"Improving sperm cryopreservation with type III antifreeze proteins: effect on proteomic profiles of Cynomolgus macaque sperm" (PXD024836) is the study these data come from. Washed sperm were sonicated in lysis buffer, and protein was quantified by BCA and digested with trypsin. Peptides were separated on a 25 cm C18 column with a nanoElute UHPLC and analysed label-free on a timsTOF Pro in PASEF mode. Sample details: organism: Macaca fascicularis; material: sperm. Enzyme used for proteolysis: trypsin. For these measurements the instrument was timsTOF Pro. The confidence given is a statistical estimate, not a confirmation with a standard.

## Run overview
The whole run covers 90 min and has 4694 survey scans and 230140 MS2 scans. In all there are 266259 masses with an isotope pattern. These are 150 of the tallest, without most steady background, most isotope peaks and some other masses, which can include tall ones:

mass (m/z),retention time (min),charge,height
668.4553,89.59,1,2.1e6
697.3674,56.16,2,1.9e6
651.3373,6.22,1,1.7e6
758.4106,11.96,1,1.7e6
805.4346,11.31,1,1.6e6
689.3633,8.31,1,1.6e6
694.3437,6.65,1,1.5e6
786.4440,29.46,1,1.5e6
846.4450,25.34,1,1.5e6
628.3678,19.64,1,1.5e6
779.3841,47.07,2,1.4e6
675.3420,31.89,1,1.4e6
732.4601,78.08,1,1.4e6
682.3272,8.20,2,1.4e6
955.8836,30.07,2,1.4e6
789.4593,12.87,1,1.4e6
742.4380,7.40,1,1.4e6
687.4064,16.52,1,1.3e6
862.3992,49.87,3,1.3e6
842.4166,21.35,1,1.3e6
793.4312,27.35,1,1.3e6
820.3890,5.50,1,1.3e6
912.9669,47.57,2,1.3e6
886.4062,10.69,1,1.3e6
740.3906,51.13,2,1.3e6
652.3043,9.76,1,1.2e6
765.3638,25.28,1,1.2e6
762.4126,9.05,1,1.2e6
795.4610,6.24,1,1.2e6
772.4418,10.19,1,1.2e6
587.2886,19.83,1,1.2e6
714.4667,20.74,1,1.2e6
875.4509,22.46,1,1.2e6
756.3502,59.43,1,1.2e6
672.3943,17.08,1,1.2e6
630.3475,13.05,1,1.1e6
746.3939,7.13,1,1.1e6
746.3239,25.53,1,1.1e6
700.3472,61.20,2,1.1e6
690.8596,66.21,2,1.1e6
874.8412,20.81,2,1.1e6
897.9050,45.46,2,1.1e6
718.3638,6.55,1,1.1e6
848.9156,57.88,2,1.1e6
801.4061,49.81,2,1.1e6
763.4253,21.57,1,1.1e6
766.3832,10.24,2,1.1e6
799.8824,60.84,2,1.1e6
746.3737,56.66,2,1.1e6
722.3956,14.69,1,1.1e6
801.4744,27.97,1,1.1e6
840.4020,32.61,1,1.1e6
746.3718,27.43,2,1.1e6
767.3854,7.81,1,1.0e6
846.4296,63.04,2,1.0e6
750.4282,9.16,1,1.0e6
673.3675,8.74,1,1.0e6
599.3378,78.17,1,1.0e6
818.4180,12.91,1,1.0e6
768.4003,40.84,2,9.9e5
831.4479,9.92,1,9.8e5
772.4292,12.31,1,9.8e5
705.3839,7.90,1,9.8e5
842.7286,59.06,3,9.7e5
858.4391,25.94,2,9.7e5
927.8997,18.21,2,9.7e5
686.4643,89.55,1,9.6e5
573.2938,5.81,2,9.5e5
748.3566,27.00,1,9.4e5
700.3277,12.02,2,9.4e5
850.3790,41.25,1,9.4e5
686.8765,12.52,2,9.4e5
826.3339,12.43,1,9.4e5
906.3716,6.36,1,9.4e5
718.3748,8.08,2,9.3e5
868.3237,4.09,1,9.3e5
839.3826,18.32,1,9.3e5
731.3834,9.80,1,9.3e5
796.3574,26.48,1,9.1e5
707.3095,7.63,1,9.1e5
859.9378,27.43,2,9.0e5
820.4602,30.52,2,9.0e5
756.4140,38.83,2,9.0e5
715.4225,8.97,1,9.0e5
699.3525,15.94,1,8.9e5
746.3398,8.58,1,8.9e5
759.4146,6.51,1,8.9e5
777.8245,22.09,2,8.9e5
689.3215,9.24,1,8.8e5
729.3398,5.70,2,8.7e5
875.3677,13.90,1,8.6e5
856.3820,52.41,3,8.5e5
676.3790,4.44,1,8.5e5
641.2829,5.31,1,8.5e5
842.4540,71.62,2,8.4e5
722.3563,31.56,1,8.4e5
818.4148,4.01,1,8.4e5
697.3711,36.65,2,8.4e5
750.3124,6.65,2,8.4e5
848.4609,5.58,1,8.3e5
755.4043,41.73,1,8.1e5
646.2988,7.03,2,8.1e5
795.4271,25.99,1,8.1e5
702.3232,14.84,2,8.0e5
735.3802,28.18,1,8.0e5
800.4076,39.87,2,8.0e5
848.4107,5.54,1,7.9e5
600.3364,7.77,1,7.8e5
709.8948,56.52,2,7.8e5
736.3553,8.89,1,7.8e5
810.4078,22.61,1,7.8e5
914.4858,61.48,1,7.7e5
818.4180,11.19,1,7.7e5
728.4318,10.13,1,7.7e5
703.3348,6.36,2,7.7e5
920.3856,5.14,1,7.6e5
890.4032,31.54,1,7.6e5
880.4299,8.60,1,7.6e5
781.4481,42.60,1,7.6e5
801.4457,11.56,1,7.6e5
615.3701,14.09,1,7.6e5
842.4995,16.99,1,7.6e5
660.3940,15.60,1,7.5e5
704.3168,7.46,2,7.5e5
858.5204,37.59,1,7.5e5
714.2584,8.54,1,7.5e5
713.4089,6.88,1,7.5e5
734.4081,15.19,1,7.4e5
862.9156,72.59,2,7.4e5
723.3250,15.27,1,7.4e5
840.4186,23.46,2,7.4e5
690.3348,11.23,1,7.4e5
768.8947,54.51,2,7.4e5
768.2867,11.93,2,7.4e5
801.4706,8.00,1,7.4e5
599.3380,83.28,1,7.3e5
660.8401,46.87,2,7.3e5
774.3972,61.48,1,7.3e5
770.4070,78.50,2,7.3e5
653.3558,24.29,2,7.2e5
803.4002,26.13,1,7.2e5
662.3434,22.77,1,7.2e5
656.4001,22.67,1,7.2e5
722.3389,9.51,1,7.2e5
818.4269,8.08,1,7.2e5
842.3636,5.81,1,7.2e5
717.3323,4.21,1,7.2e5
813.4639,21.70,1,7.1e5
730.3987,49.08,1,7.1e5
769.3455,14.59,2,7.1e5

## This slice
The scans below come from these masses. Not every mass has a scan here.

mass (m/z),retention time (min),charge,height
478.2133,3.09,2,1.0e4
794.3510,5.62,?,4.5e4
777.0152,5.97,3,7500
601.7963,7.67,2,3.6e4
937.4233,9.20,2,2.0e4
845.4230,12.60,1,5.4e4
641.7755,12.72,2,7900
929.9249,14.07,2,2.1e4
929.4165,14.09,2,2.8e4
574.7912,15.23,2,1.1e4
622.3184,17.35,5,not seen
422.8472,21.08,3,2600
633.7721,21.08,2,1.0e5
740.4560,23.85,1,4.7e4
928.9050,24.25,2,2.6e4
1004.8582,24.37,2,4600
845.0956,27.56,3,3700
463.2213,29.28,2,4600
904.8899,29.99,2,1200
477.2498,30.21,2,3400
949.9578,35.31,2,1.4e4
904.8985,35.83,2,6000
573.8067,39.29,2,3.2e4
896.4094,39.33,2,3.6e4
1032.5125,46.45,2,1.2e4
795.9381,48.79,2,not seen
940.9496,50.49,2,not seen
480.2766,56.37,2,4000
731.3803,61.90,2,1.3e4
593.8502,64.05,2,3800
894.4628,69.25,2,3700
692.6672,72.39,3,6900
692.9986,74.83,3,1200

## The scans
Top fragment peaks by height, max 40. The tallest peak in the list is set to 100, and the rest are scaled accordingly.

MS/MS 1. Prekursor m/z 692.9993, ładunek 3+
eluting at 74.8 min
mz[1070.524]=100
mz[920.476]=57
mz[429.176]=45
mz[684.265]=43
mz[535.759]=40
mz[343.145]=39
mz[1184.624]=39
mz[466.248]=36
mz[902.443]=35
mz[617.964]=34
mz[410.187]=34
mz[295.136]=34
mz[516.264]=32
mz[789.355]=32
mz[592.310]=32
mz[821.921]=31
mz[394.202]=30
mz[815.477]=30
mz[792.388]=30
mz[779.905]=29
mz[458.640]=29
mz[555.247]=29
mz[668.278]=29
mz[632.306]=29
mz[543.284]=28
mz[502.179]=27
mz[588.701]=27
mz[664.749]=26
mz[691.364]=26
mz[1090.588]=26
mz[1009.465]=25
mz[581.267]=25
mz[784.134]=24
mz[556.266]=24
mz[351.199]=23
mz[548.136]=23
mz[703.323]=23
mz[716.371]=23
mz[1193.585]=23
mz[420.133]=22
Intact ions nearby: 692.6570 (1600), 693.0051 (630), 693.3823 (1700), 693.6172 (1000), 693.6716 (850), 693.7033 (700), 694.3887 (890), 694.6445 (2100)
Peak identities: 789.36: y6; 902.44: y7 +L; 1070.52: y9 +PA; 592.31: y10²⁺ +L; 502.18: b4-H2O
Best hit: DIMC[Carbamidomethyl]QVFLPALSFN[Deamidated]QHR
Certainty: 40%
Alternatives: DIMC[Carbamidomethyl]QVFLPALSFNQ[Deamidated]HR - 10%
Localization is not certain.

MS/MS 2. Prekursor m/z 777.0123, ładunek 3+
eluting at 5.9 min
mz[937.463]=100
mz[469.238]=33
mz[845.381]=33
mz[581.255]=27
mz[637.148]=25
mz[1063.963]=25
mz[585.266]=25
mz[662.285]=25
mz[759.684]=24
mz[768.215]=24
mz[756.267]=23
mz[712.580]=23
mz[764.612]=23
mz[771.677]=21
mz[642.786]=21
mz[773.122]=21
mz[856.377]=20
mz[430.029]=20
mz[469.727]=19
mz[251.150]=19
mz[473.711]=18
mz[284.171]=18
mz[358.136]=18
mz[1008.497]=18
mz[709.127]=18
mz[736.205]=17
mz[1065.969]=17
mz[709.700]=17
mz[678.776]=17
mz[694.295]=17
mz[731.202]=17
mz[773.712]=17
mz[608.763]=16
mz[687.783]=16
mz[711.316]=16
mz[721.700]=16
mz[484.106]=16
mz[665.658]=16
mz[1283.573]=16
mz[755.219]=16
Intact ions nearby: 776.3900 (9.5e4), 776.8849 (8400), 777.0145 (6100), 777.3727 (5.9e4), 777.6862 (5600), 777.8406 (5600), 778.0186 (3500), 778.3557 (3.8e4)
Peak identities: 284.17: y2 +HK; 937.46: y8; 469.24: y8²⁺; 1008.50: y9 +A; 1063.96: y18²⁺; 845.38: b7; 473.71: b8²⁺ +T; 581.26: b10²⁺ +TN; 687.78: b12-H2O²⁺
Best hit: TTC[Carbamidomethyl]QKPETTNC[Carbamidomethyl]APQEGELHK
Certainty: 90%

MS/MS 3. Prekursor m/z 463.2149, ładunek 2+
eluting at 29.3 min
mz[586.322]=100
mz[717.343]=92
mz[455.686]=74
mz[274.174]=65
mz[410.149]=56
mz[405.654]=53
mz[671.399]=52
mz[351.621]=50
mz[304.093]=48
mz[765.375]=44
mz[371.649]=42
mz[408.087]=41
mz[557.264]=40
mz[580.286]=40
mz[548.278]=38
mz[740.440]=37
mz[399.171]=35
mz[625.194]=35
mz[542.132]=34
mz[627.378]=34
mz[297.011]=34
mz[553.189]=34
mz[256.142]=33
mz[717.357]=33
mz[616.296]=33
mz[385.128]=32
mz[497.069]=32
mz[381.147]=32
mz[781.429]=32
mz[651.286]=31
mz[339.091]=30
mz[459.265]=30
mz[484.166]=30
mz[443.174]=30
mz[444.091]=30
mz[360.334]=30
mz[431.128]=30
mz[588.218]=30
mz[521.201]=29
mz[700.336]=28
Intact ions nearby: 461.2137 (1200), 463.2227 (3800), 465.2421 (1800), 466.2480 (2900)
Peak identities: nothing assigned
Best hit: no peptide assigned

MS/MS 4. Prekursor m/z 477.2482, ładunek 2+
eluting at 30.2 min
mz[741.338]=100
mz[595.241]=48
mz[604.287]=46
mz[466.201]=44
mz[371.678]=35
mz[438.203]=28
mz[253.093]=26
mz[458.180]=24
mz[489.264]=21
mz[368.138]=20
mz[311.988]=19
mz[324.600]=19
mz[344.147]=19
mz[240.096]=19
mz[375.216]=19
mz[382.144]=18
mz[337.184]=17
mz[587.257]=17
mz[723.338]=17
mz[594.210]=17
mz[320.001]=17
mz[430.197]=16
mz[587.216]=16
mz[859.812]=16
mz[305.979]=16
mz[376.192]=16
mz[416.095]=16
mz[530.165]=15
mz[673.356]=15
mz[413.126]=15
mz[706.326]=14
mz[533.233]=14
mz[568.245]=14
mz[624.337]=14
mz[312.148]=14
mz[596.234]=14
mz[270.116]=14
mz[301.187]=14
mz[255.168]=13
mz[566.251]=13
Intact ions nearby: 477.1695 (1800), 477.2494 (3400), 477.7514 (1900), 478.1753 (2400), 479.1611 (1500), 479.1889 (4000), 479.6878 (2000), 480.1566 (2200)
Peak identities: 375.22: y3 +VEK; 489.26: y4 +N; 604.29: y5 +D; 741.34: y6 +H; 587.26: y5-NH3; 723.34: y6-H2O; 466.20: int. VHDN
Best hit: LVHDNVEK
Certainty: 90%

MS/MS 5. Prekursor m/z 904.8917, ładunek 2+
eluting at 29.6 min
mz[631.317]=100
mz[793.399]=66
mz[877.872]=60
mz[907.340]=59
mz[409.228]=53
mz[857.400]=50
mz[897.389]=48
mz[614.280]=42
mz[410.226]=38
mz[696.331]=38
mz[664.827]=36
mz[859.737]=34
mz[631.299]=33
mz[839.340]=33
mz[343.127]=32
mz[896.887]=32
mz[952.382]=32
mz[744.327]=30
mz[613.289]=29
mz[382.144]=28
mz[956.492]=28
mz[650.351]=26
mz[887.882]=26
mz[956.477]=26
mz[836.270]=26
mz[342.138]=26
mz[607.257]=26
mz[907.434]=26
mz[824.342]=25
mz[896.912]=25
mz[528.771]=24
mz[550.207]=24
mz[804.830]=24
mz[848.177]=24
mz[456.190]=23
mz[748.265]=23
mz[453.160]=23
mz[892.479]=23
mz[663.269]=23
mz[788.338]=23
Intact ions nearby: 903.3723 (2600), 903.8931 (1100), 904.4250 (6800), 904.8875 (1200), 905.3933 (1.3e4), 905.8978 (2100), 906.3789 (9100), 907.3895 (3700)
Peak identities: 409.23: y3 +PHR; 613.29: y5 +GM[Oxidation]; 744.33: y6 +M; 857.40: y7 +I; 956.48: y8 +V; 952.38: b9; 892.48: y8-CH4SO
Best hit: SSEN[Deamidated]GVDYVIMGM[Oxidation]PHR
Certainty: 40%
Alternatives: SSEN[Deamidated]GVDYVIM[Oxidation]GMPHR - 5%
Localization is not certain.

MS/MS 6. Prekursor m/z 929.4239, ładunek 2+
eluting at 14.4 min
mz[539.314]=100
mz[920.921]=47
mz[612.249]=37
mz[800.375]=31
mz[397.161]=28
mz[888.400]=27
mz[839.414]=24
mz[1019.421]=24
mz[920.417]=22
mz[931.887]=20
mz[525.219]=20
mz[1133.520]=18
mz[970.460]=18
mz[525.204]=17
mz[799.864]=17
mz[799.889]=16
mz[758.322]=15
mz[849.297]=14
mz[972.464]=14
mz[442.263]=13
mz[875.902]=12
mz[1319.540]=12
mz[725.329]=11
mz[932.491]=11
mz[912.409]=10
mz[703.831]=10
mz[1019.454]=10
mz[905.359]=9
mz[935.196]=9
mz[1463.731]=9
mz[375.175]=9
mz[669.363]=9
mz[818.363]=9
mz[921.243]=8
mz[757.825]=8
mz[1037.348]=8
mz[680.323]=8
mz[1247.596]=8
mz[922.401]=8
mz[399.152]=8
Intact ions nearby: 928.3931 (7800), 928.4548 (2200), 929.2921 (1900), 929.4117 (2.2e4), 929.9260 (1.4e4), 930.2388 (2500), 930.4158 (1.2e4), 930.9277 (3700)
Peak identities: 442.26: y4; 539.31: y5 +P; 839.41: y8 +GNE; 970.46: y9 +M; 1133.52: y10 +Y; 799.89: y14²⁺; 397.16: b3 +C[Carbamidomethyl]VH; 525.22: b4 +Q; 612.25: b5 +S; 725.33: b6 +L; 888.40: b7 +Y; 1019.42: b8 +M; 1319.54: b11 +GNE; 920.42: p-H2O²⁺; 920.92: p-NH3²⁺
Best hit: C[Carbamidomethyl]VHQSLYMGNEPPPTK
Certainty: 99%

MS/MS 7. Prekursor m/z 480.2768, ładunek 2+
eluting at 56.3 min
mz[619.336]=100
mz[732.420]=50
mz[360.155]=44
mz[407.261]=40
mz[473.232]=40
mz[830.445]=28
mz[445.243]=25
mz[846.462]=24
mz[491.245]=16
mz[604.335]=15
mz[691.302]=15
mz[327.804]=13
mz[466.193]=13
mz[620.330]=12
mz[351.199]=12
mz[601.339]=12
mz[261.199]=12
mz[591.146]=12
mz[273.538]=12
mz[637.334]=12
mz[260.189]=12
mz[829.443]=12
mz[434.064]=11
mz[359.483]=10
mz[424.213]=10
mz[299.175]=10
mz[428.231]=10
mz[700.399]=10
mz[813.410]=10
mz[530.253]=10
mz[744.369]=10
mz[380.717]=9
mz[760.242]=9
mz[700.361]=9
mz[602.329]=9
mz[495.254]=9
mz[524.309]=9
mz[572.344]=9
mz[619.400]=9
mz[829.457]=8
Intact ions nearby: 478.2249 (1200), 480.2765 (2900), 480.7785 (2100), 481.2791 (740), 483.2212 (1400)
Peak identities: 407.26: y3 +FLK; 619.34: y5 +PD; 732.42: y6 +L; 846.46: y7 +N; 700.36: b6; 829.44: y7-NH3; 473.23: int. LPDF
Best hit: INLPDFLK
Certainty: 99%

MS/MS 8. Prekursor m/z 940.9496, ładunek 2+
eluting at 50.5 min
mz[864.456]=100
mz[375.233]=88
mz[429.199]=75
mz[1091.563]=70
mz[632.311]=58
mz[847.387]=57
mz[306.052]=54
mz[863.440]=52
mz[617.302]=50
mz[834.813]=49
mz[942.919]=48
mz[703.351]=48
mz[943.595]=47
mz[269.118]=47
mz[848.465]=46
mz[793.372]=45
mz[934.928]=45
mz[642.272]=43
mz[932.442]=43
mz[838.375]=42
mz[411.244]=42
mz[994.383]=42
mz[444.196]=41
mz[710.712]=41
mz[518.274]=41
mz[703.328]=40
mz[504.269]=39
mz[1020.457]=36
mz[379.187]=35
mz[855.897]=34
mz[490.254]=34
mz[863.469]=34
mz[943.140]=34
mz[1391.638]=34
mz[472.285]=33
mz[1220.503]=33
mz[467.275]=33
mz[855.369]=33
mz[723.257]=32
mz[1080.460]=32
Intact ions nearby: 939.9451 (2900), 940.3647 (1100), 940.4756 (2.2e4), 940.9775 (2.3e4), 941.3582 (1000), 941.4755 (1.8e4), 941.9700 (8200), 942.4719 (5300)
Peak identities: 375.23: y3 +SLR; 490.25: y4 +D; 863.47: y7 +PYL; 855.90: y17²⁺; 642.27: b9; 1391.64: b15; 847.39: y17-NH3²⁺; 932.44: p-NH3²⁺
Best hit: VADGGGAGGTFQPYLDSLR
Certainty: 90%

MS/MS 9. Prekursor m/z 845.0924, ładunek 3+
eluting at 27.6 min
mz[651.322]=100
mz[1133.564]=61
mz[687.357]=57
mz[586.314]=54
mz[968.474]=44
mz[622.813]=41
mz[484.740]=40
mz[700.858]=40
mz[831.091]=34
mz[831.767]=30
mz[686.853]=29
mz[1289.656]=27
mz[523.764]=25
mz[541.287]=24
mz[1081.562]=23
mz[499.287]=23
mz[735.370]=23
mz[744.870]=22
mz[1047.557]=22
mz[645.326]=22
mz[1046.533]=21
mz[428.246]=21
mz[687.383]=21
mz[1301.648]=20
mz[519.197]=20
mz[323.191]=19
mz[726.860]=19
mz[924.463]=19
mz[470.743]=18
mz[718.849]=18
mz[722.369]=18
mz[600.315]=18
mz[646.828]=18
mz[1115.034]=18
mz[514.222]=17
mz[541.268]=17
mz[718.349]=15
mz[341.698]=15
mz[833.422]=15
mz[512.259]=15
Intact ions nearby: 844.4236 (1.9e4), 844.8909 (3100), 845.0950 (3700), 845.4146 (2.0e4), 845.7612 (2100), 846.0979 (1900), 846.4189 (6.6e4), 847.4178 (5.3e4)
Peak identities: 428.25: y4; 499.29: y5 +A; 586.31: y6 +S; 687.36: y7 +T; 1046.53: y10 +STK[Carbamyl]; 523.76: y10²⁺; 1133.56: y11 +S; 1289.66: y13 +GV; 645.33: y13²⁺; 726.86: y14²⁺ +Y; 968.47: b8; 484.74: b8²⁺; 1081.56: b9 +I; 541.29: b9²⁺; 622.81: b10²⁺ +Y; 1301.65: b11 +G; 651.32: b11²⁺; 700.86: b12²⁺ +V; 718.35: y14-NH3²⁺; 735.37: b13-H2O²⁺; 718.85: y14-NH3²⁺ 13C
Best hit: AHLKPYEEIYGVSSTK[Carbamyl]TSAPSPK
Certainty: 40%

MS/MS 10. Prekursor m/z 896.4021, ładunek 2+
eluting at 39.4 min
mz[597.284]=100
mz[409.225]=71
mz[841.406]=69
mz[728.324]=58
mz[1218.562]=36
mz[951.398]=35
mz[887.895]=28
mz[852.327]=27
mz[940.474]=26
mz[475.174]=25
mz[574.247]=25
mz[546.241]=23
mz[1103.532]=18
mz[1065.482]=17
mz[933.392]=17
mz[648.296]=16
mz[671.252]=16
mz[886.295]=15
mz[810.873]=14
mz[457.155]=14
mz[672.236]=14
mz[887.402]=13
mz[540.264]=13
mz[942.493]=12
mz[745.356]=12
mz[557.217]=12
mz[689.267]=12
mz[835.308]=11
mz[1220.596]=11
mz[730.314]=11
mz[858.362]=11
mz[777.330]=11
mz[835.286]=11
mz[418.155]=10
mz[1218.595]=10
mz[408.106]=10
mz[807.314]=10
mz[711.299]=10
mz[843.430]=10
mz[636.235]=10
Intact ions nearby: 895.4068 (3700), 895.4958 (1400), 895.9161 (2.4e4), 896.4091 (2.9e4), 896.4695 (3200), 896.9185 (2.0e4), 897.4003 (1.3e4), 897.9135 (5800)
Peak identities: 409.23: y3 +PHR; 540.26: y4 +M; 597.28: y5 +G; 728.32: y6 +M; 841.41: y7 +I; 940.47: y8 +V; 1103.53: y9 +Y; 1218.56: y10 +D; 418.16: b4; 475.17: b5 +G; 574.25: b6 +V; 689.27: b7 +D; 852.33: b8 +Y; 951.40: b9 +V; 711.30: y6-NH3; 557.22: b6-NH3; 671.25: b7-H2O; 672.24: b7-NH3; 835.31: b8-NH3; 933.39: b9-H2O; 546.24: a6; 887.40: p-H2O²⁺; 887.90: p-NH3²⁺
Best hit: SSENGVDYVIMGMPHR
Certainty: 99%

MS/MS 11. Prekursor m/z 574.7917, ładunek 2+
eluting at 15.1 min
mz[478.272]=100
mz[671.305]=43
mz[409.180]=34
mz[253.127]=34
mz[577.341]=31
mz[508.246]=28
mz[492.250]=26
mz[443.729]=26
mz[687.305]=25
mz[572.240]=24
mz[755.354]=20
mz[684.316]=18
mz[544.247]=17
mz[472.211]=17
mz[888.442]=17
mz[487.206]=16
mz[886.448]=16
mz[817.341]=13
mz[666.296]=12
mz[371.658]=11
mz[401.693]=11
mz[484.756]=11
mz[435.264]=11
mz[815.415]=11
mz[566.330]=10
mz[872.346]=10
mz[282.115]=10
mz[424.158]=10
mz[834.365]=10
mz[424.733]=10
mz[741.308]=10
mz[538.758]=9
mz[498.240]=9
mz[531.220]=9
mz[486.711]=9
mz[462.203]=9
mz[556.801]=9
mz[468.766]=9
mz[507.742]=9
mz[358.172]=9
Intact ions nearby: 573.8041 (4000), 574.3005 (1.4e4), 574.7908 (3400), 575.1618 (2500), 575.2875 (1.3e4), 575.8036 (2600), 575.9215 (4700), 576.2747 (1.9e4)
Peak identities: 253.13: y2 +PH; 478.27: y4 +PK; 577.34: y5 +V; 886.45: y8 +DGH; 443.73: y8²⁺; 572.24: b5; 671.31: b6 +V; 544.25: a5; 409.18: int. VDGH
Best hit: YVDGHVPKPH
Certainty: 65%

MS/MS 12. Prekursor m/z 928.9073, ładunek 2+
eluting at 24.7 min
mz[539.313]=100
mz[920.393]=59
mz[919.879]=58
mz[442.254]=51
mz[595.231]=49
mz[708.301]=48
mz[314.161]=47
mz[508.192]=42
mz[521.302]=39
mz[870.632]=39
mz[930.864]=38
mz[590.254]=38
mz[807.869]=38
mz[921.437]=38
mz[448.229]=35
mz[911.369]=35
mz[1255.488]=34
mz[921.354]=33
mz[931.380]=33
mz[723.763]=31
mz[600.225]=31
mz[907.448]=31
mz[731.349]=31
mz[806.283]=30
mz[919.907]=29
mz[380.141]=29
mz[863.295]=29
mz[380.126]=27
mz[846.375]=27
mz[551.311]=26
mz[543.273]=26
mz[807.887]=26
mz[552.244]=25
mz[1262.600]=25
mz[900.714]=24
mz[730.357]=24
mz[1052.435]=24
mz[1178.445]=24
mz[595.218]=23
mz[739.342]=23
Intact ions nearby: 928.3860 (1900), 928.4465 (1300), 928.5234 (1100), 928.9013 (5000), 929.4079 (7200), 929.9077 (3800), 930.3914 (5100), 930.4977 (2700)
Peak identities: 442.25: y4; 539.31: y5 +P; 1262.60: y11; 739.34: y13²⁺ +QS; 807.89: y14²⁺ +H; 380.14: b3 +C[Pyro-carbamidomethyl]VH; 508.19: b4 +Q; 595.23: b5 +S; 708.30: b6 +L; 521.30: y5-H2O; 730.36: y13-H2O²⁺; 919.91: p-H2O²⁺; 920.39: p-NH3²⁺
Best hit: C[Pyro-carbamidomethyl]VHQSLYM[Oxidation]GNEPPPTK
Certainty: 40%

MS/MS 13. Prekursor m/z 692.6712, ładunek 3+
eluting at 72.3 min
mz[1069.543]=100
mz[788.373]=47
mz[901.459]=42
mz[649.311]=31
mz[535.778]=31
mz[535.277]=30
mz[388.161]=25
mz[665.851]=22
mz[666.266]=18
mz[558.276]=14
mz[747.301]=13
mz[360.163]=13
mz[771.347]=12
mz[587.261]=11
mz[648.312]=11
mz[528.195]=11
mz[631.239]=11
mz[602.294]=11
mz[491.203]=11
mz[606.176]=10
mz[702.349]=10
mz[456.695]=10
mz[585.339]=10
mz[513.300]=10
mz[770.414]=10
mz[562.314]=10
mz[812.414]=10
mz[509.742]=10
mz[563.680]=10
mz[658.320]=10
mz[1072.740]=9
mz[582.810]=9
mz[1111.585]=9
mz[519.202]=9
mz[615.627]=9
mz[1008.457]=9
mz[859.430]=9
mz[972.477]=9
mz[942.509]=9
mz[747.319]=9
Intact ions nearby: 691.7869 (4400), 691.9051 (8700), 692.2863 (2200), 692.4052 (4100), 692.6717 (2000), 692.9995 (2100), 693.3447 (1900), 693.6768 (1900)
Peak identities: 788.37: y6; 901.46: y7 +L; 1069.54: y9 +PA; 535.28: y9²⁺; 360.16: b3 +DIM; 747.32: b6 +C[Carbamidomethyl]QV; 771.35: y6-NH3; 582.81: y10-H2O²⁺; 770.41: y13-NH3²⁺; 972.48: y16-NH3²⁺; 388.16: int. C[Carbamidomethyl]QV; 519.20: int. MC[Carbamidomethyl]QV; 535.78: y9²⁺ 13C
Best hit: DIMC[Carbamidomethyl]QVFLPALSFNQHR
Certainty: 90%

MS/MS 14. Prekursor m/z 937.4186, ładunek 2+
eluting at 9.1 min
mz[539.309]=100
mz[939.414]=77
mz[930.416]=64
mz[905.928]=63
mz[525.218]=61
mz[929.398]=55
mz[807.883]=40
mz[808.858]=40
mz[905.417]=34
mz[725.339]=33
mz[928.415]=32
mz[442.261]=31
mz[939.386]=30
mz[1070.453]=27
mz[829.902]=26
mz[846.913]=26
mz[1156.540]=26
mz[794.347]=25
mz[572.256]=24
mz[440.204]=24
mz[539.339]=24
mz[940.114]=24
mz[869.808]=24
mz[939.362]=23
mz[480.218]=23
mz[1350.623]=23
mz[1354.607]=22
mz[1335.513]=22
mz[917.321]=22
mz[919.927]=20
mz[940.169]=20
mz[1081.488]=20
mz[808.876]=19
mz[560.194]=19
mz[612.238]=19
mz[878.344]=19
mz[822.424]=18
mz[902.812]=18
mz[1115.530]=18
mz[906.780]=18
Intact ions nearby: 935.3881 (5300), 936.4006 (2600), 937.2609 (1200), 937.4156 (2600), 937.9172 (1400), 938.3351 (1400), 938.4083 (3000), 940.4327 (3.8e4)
Compared with scan 6, this peptide measures about 15.99 Da heavier. Shared peaks include scan 6's b4, b5, b6, y4 and y5. Shifted by that mass, divided by the ion's charge: scan 6's b11 to 1335.51, y14²⁺ to 807.88.
Peak identities: 442.26: y4; 539.31: y5 +P; 807.88: y14²⁺; 525.22: b4; 612.24: b5 +S; 725.34: b6 +L; 1335.51: b11; 928.42: p-H2O²⁺
Best hit: C[Carbamidomethyl]VHQSLYM[Oxidation]GNEPPPTK
Certainty: 90%

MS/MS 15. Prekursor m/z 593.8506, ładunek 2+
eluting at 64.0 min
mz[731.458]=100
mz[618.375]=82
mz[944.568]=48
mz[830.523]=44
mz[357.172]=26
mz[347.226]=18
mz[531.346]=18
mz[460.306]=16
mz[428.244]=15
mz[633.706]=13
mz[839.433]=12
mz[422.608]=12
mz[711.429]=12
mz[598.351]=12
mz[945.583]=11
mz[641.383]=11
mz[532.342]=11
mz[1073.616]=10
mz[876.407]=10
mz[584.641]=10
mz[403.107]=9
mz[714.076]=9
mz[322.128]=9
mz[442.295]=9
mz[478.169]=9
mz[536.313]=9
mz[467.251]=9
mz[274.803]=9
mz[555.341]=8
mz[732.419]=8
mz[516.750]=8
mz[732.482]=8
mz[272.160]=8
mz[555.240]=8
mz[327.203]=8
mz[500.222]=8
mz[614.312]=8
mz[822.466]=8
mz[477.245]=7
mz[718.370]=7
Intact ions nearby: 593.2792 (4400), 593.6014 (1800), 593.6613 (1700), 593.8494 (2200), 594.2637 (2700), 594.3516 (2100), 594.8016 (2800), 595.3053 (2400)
Peak identities: 347.23: y3 +LSK; 460.31: y4 +L; 531.35: y5 +A; 618.38: y6 +S; 731.46: y7 +I; 830.52: y8 +V; 944.57: y9 +N; 1073.62: y10 +E; 357.17: b3 +LEN; 442.30: y4-H2O; 822.47: b8-H2O; 272.16: int. ISA
Best hit: LENVISALLSK
Certainty: 99%

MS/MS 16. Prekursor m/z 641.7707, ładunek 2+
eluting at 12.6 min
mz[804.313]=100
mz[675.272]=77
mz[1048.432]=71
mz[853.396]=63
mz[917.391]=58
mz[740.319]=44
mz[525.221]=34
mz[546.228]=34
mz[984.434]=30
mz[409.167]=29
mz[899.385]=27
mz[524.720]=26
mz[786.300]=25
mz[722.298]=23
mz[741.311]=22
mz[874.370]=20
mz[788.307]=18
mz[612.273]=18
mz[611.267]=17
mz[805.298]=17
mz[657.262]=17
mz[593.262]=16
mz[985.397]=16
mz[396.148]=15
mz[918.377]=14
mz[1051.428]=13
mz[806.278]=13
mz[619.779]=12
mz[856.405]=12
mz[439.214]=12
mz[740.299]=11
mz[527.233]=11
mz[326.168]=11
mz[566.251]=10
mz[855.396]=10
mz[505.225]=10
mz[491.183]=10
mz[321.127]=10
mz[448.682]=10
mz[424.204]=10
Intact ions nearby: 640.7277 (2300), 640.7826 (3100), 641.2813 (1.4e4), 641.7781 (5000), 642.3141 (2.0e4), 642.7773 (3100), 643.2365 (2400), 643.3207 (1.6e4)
Peak identities: 409.17: y3 +M[Oxidation]DK; 546.23: y4 +H; 675.27: y5 +E; 804.31: y6 +E; 917.39: y7 +L; 1048.43: y8 +M; 524.72: y8²⁺; 874.37: b7; 657.26: y5-H2O; 740.32: y6-CH4SO; 786.30: y6-H2O; 853.40: y7-CH4SO; 899.39: y7-H2O; 984.43: y8-CH4SO; 396.15: int. EEH
Best hit: SFMLEEHM[Oxidation]DK
Certainty: 99%

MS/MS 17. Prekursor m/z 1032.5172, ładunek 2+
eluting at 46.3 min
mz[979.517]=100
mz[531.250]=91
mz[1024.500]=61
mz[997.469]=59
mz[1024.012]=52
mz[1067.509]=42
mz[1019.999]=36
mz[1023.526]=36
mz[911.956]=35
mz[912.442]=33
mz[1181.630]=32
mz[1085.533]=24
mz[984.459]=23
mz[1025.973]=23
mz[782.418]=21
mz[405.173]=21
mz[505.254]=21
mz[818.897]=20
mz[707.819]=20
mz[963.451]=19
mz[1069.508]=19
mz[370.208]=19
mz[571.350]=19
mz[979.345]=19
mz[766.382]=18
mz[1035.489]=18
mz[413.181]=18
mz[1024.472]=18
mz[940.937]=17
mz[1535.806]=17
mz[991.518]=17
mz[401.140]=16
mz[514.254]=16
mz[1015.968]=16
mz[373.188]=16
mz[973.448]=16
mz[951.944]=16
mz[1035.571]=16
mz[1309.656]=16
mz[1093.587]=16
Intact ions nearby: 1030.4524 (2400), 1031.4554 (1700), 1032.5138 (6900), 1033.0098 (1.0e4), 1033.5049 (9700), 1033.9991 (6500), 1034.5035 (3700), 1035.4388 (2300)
Peak identities: 979.52: y8; 911.96: y16²⁺; 373.19: b3 +LQM; 531.25: b5 +GT; 1085.53: b10; 413.18: b4-NH3; 1067.51: b10-H2O; 1023.53: p-H2O²⁺; 1024.01: p-NH3²⁺
Best hit: LQMGTPQESLPTYTQTLR
Certainty: 60%

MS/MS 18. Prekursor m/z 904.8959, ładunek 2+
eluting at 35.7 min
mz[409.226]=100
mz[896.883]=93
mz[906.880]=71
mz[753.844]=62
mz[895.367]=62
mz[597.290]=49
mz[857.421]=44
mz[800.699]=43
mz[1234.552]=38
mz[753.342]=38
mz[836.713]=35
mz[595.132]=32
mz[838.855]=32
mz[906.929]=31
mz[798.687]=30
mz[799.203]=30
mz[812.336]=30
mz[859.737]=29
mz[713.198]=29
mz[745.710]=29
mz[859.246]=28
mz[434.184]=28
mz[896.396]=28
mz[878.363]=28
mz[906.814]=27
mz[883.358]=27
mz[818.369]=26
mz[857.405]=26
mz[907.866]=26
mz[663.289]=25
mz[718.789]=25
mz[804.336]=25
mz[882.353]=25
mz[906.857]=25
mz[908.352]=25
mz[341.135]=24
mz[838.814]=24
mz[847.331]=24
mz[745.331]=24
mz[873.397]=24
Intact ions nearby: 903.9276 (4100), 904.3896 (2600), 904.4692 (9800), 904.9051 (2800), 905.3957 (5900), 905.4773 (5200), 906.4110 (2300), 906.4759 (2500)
Peak identities: 409.23: y3 +PHR; 597.29: y5 +GM; 857.41: y7 +IM[Oxidation]; 1234.55: y10 +DYV; 753.34: y13²⁺ +N[Deamidated]GV; 753.84: y13²⁺ 13C
Best hit: SSEN[Deamidated]GVDYVIM[Oxidation]GMPHR
Certainty: 45%

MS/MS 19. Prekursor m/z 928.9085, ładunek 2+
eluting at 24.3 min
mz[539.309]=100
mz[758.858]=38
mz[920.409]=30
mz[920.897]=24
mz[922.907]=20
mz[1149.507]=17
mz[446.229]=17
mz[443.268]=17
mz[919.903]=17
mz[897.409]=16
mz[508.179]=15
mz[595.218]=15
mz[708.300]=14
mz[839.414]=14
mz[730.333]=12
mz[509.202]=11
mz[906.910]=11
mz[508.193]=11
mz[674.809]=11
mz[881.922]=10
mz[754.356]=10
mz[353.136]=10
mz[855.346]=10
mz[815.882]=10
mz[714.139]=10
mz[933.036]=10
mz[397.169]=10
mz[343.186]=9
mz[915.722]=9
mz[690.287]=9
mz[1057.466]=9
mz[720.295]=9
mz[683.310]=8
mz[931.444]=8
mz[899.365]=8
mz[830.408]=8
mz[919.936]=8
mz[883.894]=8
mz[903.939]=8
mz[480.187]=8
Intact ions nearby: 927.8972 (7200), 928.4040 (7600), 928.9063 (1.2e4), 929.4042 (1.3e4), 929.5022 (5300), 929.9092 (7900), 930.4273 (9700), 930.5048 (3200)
Peak identities: 539.31: y5; 839.41: y8 +GNE; 1149.51: y10 +YM[Oxidation]; 397.17: b3 +C[Carbamidomethyl]VH; 508.19: b4 +Q[Ammonia-loss]; 595.22: b5 +S; 708.30: b6 +L; 690.29: b6-H2O; 919.90: p-H2O²⁺; 920.41: p-NH3²⁺
Best hit: C[Carbamidomethyl]VHQ[Ammonia-loss]SLYM[Oxidation]GNEPPPTK
Certainty: 40%

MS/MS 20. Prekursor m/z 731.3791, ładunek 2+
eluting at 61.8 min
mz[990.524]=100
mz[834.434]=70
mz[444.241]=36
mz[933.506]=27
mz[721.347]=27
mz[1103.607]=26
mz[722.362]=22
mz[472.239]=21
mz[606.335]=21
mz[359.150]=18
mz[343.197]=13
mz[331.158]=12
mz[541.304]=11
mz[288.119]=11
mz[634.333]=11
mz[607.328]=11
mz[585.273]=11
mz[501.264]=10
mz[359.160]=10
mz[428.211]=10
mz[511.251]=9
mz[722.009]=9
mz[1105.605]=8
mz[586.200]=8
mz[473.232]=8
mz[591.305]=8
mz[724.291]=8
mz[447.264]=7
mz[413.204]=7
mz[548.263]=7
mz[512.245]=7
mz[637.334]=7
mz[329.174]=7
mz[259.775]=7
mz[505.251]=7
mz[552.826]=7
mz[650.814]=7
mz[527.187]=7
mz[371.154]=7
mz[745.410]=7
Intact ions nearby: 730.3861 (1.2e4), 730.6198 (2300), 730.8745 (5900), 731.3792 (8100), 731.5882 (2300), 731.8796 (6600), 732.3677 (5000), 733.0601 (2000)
Peak identities: 606.34: y5; 721.35: y6 +D; 834.43: y7 +L; 933.51: y8 +V; 990.52: y9 +G; 1103.61: y10 +L; 288.12: b3 +TGE; 359.16: b4 +A; 472.24: b5 +L; 511.25: b6-H2O; 331.16: a4; 444.24: a5
Best hit: TGEALGVLDFNIGR
Certainty: 90%

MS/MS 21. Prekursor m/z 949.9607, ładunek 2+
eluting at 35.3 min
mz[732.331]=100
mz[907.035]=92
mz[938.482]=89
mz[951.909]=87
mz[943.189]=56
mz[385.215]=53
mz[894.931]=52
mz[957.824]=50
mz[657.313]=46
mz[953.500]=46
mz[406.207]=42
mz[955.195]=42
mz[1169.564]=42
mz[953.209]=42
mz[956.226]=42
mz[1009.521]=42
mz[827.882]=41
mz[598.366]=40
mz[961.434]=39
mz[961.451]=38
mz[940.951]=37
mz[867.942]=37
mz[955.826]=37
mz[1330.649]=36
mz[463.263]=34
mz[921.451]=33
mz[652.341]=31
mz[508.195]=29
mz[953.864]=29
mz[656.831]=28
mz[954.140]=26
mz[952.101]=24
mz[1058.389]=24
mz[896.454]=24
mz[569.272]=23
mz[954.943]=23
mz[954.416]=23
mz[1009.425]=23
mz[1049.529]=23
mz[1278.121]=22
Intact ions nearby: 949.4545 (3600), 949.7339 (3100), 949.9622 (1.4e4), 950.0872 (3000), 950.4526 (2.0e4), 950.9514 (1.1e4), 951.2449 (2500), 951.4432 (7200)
Peak identities: 406.21: y3 +C[Carbamidomethyl]VK; 569.27: y4 +Y; 732.33: y5 +Y; 961.43: y8 +AGT; 385.22: b3 +IRD; 938.48: b8; 1009.52: b9 +A; 1330.65: b12 +GTY; 921.45: b8-NH3; 657.31: b12-NH3²⁺; 940.95: p-H2O²⁺
Best hit: IRDVLPEDAGTYYC[Carbamidomethyl]VK
Certainty: 90%

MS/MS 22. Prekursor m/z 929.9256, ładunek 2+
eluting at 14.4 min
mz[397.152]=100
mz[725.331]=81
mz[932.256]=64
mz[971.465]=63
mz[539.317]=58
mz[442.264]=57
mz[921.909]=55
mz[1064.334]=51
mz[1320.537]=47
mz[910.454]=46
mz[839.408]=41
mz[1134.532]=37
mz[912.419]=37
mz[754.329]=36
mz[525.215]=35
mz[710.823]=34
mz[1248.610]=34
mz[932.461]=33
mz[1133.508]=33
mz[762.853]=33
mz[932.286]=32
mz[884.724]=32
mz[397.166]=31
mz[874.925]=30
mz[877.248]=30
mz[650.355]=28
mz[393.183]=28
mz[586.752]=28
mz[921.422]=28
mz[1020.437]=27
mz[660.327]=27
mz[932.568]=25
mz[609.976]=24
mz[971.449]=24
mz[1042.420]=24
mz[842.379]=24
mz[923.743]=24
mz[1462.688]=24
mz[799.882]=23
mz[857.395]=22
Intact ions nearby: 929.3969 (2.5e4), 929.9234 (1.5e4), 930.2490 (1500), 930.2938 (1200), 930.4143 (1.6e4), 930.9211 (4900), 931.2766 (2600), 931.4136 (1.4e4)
Peak identities: nothing assigned
Best hit: none found

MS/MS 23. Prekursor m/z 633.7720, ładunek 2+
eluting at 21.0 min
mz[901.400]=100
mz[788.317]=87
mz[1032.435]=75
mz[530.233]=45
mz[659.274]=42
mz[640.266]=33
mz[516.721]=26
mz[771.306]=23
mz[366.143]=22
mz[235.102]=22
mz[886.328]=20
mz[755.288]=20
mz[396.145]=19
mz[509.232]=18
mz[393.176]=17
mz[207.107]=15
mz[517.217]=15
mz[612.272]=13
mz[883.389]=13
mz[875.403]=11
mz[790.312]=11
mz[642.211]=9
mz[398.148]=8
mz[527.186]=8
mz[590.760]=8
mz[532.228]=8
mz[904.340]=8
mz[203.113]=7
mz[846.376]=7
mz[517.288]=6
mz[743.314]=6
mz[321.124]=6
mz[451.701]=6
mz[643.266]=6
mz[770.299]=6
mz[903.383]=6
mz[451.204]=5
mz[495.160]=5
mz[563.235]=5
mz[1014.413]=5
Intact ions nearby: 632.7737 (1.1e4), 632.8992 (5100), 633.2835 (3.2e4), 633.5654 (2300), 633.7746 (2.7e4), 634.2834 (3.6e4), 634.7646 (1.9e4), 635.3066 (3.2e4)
Against scan 16, the neutral mass is about 16.00 Da lighter. Shifted by that mass: scan 16's y3 to 393.18, y4 to 530.23, y5 to 659.27, y6 to 788.32, y7 to 901.40.
Peak identities: 393.18: y3 +MDK; 530.23: y4 +H; 659.27: y5 +E; 788.32: y6 +E; 901.40: y7 +L; 451.20: y7²⁺; 1032.44: y8 +M; 516.72: y8²⁺; 235.10: b2 +SF; 366.14: b3 +M; 770.30: y6-H2O; 883.39: y7-H2O; 1014.41: y8-H2O; 207.11: a2; 396.15: int. EEH; 509.23: int. LEEH; 527.19: int. EEHM
Best hit: SFMLEEHMDK
Certainty: 99%

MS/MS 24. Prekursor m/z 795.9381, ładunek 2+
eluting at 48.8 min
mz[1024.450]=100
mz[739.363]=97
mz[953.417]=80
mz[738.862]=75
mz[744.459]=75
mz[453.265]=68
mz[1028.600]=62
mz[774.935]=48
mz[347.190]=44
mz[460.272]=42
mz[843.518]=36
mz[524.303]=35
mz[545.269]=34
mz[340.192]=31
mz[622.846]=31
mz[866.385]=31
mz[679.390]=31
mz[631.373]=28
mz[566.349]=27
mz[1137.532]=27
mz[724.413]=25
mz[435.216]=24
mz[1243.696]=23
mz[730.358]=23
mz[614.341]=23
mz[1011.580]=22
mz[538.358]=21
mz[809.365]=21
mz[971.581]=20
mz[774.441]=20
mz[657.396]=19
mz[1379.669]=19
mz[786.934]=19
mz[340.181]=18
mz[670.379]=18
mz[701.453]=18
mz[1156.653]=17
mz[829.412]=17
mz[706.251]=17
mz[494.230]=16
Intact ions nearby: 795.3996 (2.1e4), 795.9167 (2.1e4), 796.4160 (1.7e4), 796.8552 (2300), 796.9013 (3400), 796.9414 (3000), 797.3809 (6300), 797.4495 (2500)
Peak identities: 347.19: y3 +EAK; 460.27: y4 +L; 631.37: y5 +K[Carbamyl]; 744.46: y6 +L; 843.52: y7 +V; 971.58: y8 +Q; 1028.60: y9 +G; 1156.65: y10 +Q; 1243.70: y11 +S; 435.22: b4; 622.85: b11²⁺; 614.34: y5-NH3; 1011.58: y9-NH3; 670.38: y12-NH3²⁺; 545.27: b5-H2O; 829.41: b8-H2O; 786.93: p-H2O²⁺
Best hit: SFLSQGQVLK[Carbamyl]LEAK
Certainty: 90%

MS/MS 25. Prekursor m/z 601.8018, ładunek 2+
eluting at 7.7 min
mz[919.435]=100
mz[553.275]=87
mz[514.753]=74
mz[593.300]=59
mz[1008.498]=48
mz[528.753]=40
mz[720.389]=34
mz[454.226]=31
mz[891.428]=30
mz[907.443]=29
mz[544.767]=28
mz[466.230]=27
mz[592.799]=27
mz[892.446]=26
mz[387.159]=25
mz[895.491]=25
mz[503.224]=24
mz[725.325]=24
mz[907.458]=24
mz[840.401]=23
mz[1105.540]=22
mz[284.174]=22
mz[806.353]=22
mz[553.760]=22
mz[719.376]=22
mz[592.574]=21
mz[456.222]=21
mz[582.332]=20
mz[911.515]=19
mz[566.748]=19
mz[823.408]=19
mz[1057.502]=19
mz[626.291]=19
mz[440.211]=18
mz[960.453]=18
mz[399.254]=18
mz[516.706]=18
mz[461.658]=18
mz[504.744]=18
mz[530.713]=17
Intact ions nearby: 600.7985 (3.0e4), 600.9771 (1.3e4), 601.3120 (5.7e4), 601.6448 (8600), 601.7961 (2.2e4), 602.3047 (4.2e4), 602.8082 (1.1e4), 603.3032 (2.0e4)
Peak identities: 284.17: y2 +HK; 582.33: y5 +ANL; 719.38: y6 +H; 907.46: y8 +GM; 454.23: y8²⁺; 1008.50: y9 +T; 504.74: y9²⁺; 1105.54: y10 +P; 553.28: y10²⁺; 806.35: b8; 919.44: b9 +L; 528.75: b10²⁺ +H; 544.77: y10-NH3²⁺; 592.80: p-H2O²⁺; 593.30: p-NH3²⁺
Best hit: PPTGMHANLHK
Certainty: 99%

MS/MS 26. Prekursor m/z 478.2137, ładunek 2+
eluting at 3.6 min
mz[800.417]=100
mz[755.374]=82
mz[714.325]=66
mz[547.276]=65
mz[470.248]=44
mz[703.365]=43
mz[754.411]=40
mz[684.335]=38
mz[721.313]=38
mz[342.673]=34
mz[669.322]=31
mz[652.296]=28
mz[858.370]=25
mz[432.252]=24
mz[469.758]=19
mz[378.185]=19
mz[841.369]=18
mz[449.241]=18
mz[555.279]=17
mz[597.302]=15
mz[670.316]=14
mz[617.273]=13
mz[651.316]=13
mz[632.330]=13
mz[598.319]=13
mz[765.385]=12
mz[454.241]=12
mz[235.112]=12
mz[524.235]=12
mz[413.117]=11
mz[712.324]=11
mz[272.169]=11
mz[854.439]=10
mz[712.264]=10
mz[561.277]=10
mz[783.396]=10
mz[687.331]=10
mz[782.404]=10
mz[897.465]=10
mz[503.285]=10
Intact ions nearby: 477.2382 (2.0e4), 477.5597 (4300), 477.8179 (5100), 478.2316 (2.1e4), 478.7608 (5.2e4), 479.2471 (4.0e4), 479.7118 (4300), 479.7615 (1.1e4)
Peak identities: 561.28: y5; 721.31: y6 +C[Carbamidomethyl]; 858.37: y7 +H
Best hit: PHC[Carbamidomethyl]DLGEK
Certainty: 65%

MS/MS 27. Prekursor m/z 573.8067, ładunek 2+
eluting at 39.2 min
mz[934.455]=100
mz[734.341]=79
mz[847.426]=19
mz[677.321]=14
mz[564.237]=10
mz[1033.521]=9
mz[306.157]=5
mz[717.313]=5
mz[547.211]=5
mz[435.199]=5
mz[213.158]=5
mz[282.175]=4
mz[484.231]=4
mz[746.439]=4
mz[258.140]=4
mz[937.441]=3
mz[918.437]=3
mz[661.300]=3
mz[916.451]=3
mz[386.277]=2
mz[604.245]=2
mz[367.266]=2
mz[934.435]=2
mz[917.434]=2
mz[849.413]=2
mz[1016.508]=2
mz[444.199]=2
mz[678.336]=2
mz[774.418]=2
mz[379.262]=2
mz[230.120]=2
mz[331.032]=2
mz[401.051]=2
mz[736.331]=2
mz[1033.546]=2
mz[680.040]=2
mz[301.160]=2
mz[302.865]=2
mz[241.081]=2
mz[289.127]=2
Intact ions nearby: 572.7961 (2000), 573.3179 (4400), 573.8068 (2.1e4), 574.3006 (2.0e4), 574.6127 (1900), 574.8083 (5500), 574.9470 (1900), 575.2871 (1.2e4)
Peak identities: 306.16: y2 +MR; 435.20: y3 +E; 564.24: y4 +E; 677.32: y5 +L; 734.34: y6 +G; 847.43: y7 +I; 934.46: y8 +S; 1033.52: y9 +V; 213.16: b2 +IV; 289.13: y2-NH3; 547.21: y4-NH3; 717.31: y6-NH3; 916.45: y8-H2O; 917.43: y8-NH3; 1016.51: y9-NH3; 282.18: b3-H2O; 258.14: int. SIG
Best hit: IVSIGLEEMR
Certainty: 99%

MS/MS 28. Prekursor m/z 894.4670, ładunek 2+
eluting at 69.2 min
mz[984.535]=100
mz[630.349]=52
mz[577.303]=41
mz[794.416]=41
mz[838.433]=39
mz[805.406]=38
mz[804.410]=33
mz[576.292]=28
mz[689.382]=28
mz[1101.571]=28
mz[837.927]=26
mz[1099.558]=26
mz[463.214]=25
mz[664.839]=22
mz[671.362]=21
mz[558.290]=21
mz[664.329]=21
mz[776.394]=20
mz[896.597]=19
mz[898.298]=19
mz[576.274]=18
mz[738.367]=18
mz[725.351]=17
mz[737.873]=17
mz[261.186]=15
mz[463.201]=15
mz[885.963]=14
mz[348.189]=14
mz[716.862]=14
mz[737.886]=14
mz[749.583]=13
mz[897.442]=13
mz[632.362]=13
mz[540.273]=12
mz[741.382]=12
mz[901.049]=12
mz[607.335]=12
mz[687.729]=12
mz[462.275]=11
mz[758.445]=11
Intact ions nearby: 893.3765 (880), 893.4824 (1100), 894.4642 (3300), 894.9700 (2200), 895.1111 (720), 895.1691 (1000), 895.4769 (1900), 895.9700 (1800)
Peak identities: 630.35: y5; 758.45: y6 +K; 984.54: y8 +PE; 1099.56: y9 +D; 664.33: y11²⁺ +DI; 737.87: y12²⁺ +F; 794.42: y13²⁺ +L; 837.93: y14²⁺ +S; 576.29: b5; 689.38: b6 +I; 804.41: b7 +D; 558.29: b5-H2O; 671.36: b6-H2O; 885.96: p-NH3²⁺; 348.19: int. SLF; 463.21: int. SLFD; 725.35: int. PEKPSW; 838.43: y14²⁺ 13C
Best hit: LSLFDIDPEKPSWLK
Certainty: 99%

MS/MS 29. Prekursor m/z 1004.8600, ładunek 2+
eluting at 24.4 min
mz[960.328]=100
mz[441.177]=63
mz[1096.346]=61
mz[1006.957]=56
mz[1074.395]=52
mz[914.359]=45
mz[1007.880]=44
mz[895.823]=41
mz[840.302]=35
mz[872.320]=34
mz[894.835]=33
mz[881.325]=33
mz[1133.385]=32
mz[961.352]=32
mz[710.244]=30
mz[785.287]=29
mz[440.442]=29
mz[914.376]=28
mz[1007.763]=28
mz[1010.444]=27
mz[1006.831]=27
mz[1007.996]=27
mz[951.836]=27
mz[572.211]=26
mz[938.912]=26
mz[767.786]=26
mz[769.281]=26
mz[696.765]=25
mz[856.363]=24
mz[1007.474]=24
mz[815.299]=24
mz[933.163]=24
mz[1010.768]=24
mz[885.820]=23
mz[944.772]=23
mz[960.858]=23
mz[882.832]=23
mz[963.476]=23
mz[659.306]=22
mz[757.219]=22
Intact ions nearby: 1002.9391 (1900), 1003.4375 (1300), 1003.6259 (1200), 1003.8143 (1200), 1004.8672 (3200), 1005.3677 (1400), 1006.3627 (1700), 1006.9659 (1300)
Peak identities: 441.18: y4; 572.21: y5 +M; 914.38: y9; 1074.40: y10 +C[Carbamidomethyl]; 894.84: b16²⁺; 960.33: b17²⁺ +M; 710.24: b13-H2O²⁺; 885.82: b16-H2O²⁺; 951.84: b17-NH3²⁺
Best hit: GKDTC[Carbamidomethyl]EEDC[Carbamidomethyl]PGSTMGYMA
Certainty: 70%

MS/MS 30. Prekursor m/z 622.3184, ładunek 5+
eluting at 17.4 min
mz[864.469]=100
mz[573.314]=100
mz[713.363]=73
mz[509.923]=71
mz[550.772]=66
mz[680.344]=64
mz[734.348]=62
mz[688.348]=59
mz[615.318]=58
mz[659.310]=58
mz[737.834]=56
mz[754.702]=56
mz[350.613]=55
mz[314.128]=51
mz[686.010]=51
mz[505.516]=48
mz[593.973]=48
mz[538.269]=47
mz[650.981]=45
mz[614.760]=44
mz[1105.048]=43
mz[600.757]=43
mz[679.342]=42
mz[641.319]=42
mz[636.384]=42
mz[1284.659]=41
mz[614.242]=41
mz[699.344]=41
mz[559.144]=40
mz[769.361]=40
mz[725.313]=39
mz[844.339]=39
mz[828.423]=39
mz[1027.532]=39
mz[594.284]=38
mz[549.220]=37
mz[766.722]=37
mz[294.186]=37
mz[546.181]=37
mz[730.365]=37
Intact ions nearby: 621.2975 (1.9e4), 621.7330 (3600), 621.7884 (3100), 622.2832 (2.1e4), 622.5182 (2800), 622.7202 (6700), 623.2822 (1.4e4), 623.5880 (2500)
Peak identities: 573.31: y5; 864.47: y7 +YK; 1027.53: y8 +Y; 1284.66: y11 +SGI
Best hit: EKDLAVHQTGHNSGVIHSGIYYKPESLK
Certainty: 60%

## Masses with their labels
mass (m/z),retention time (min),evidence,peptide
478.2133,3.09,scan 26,PHC[Carbamidomethyl]DLGEK (uncertain)
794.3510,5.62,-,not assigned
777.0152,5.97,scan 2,TTC[Carbamidomethyl]QKPETTNC[Carbamidomethyl]APQEGELHK
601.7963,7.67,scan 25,PPTGMHANLHK
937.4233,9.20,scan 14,C[Carbamidomethyl]VHQSLYM[Oxidation]GNEPPPTK
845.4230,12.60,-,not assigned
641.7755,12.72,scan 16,SFMLEEHM[Oxidation]DK
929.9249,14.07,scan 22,not assigned
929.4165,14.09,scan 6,C[Carbamidomethyl]VHQSLYMGNEPPPTK
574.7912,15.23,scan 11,YVDGHVPKPH (uncertain)
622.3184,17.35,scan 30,EKDLAVHQTGHNSGVIHSGIYYKPESLK (uncertain)
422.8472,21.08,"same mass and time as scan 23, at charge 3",SFMLEEHMDK
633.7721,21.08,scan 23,SFMLEEHMDK
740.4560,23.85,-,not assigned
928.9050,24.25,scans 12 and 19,C[Pyro-carbamidomethyl]VHQSLYM[Oxidation]GNEPPPTK (only a guess)
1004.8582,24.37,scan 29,GKDTC[Carbamidomethyl]EEDC[Carbamidomethyl]PGSTMGYMA (uncertain)
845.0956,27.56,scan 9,AHLKPYEEIYGVSSTK[Carbamyl]TSAPSPK (only a guess)
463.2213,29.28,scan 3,not assigned
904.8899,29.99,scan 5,SSEN[Deamidated]GVDYVIMGM[Oxidation]PHR (only a guess)
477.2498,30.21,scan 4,LVHDNVEK
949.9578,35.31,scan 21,IRDVLPEDAGTYYC[Carbamidomethyl]VK
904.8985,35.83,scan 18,SSEN[Deamidated]GVDYVIM[Oxidation]GMPHR (only a guess)
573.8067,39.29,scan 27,IVSIGLEEMR
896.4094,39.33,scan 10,SSENGVDYVIMGMPHR
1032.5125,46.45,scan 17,LQMGTPQESLPTYTQTLR (uncertain)
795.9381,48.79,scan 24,SFLSQGQVLK[Carbamyl]LEAK
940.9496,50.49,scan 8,VADGGGAGGTFQPYLDSLR
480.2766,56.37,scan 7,INLPDFLK
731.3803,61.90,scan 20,TGEALGVLDFNIGR
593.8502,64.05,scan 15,LENVISALLSK
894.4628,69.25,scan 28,LSLFDIDPEKPSWLK
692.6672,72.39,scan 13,DIMC[Carbamidomethyl]QVFLPALSFNQHR
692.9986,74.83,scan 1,DIMC[Carbamidomethyl]QVFLPALSFN[Deamidated]QHR (only a guess)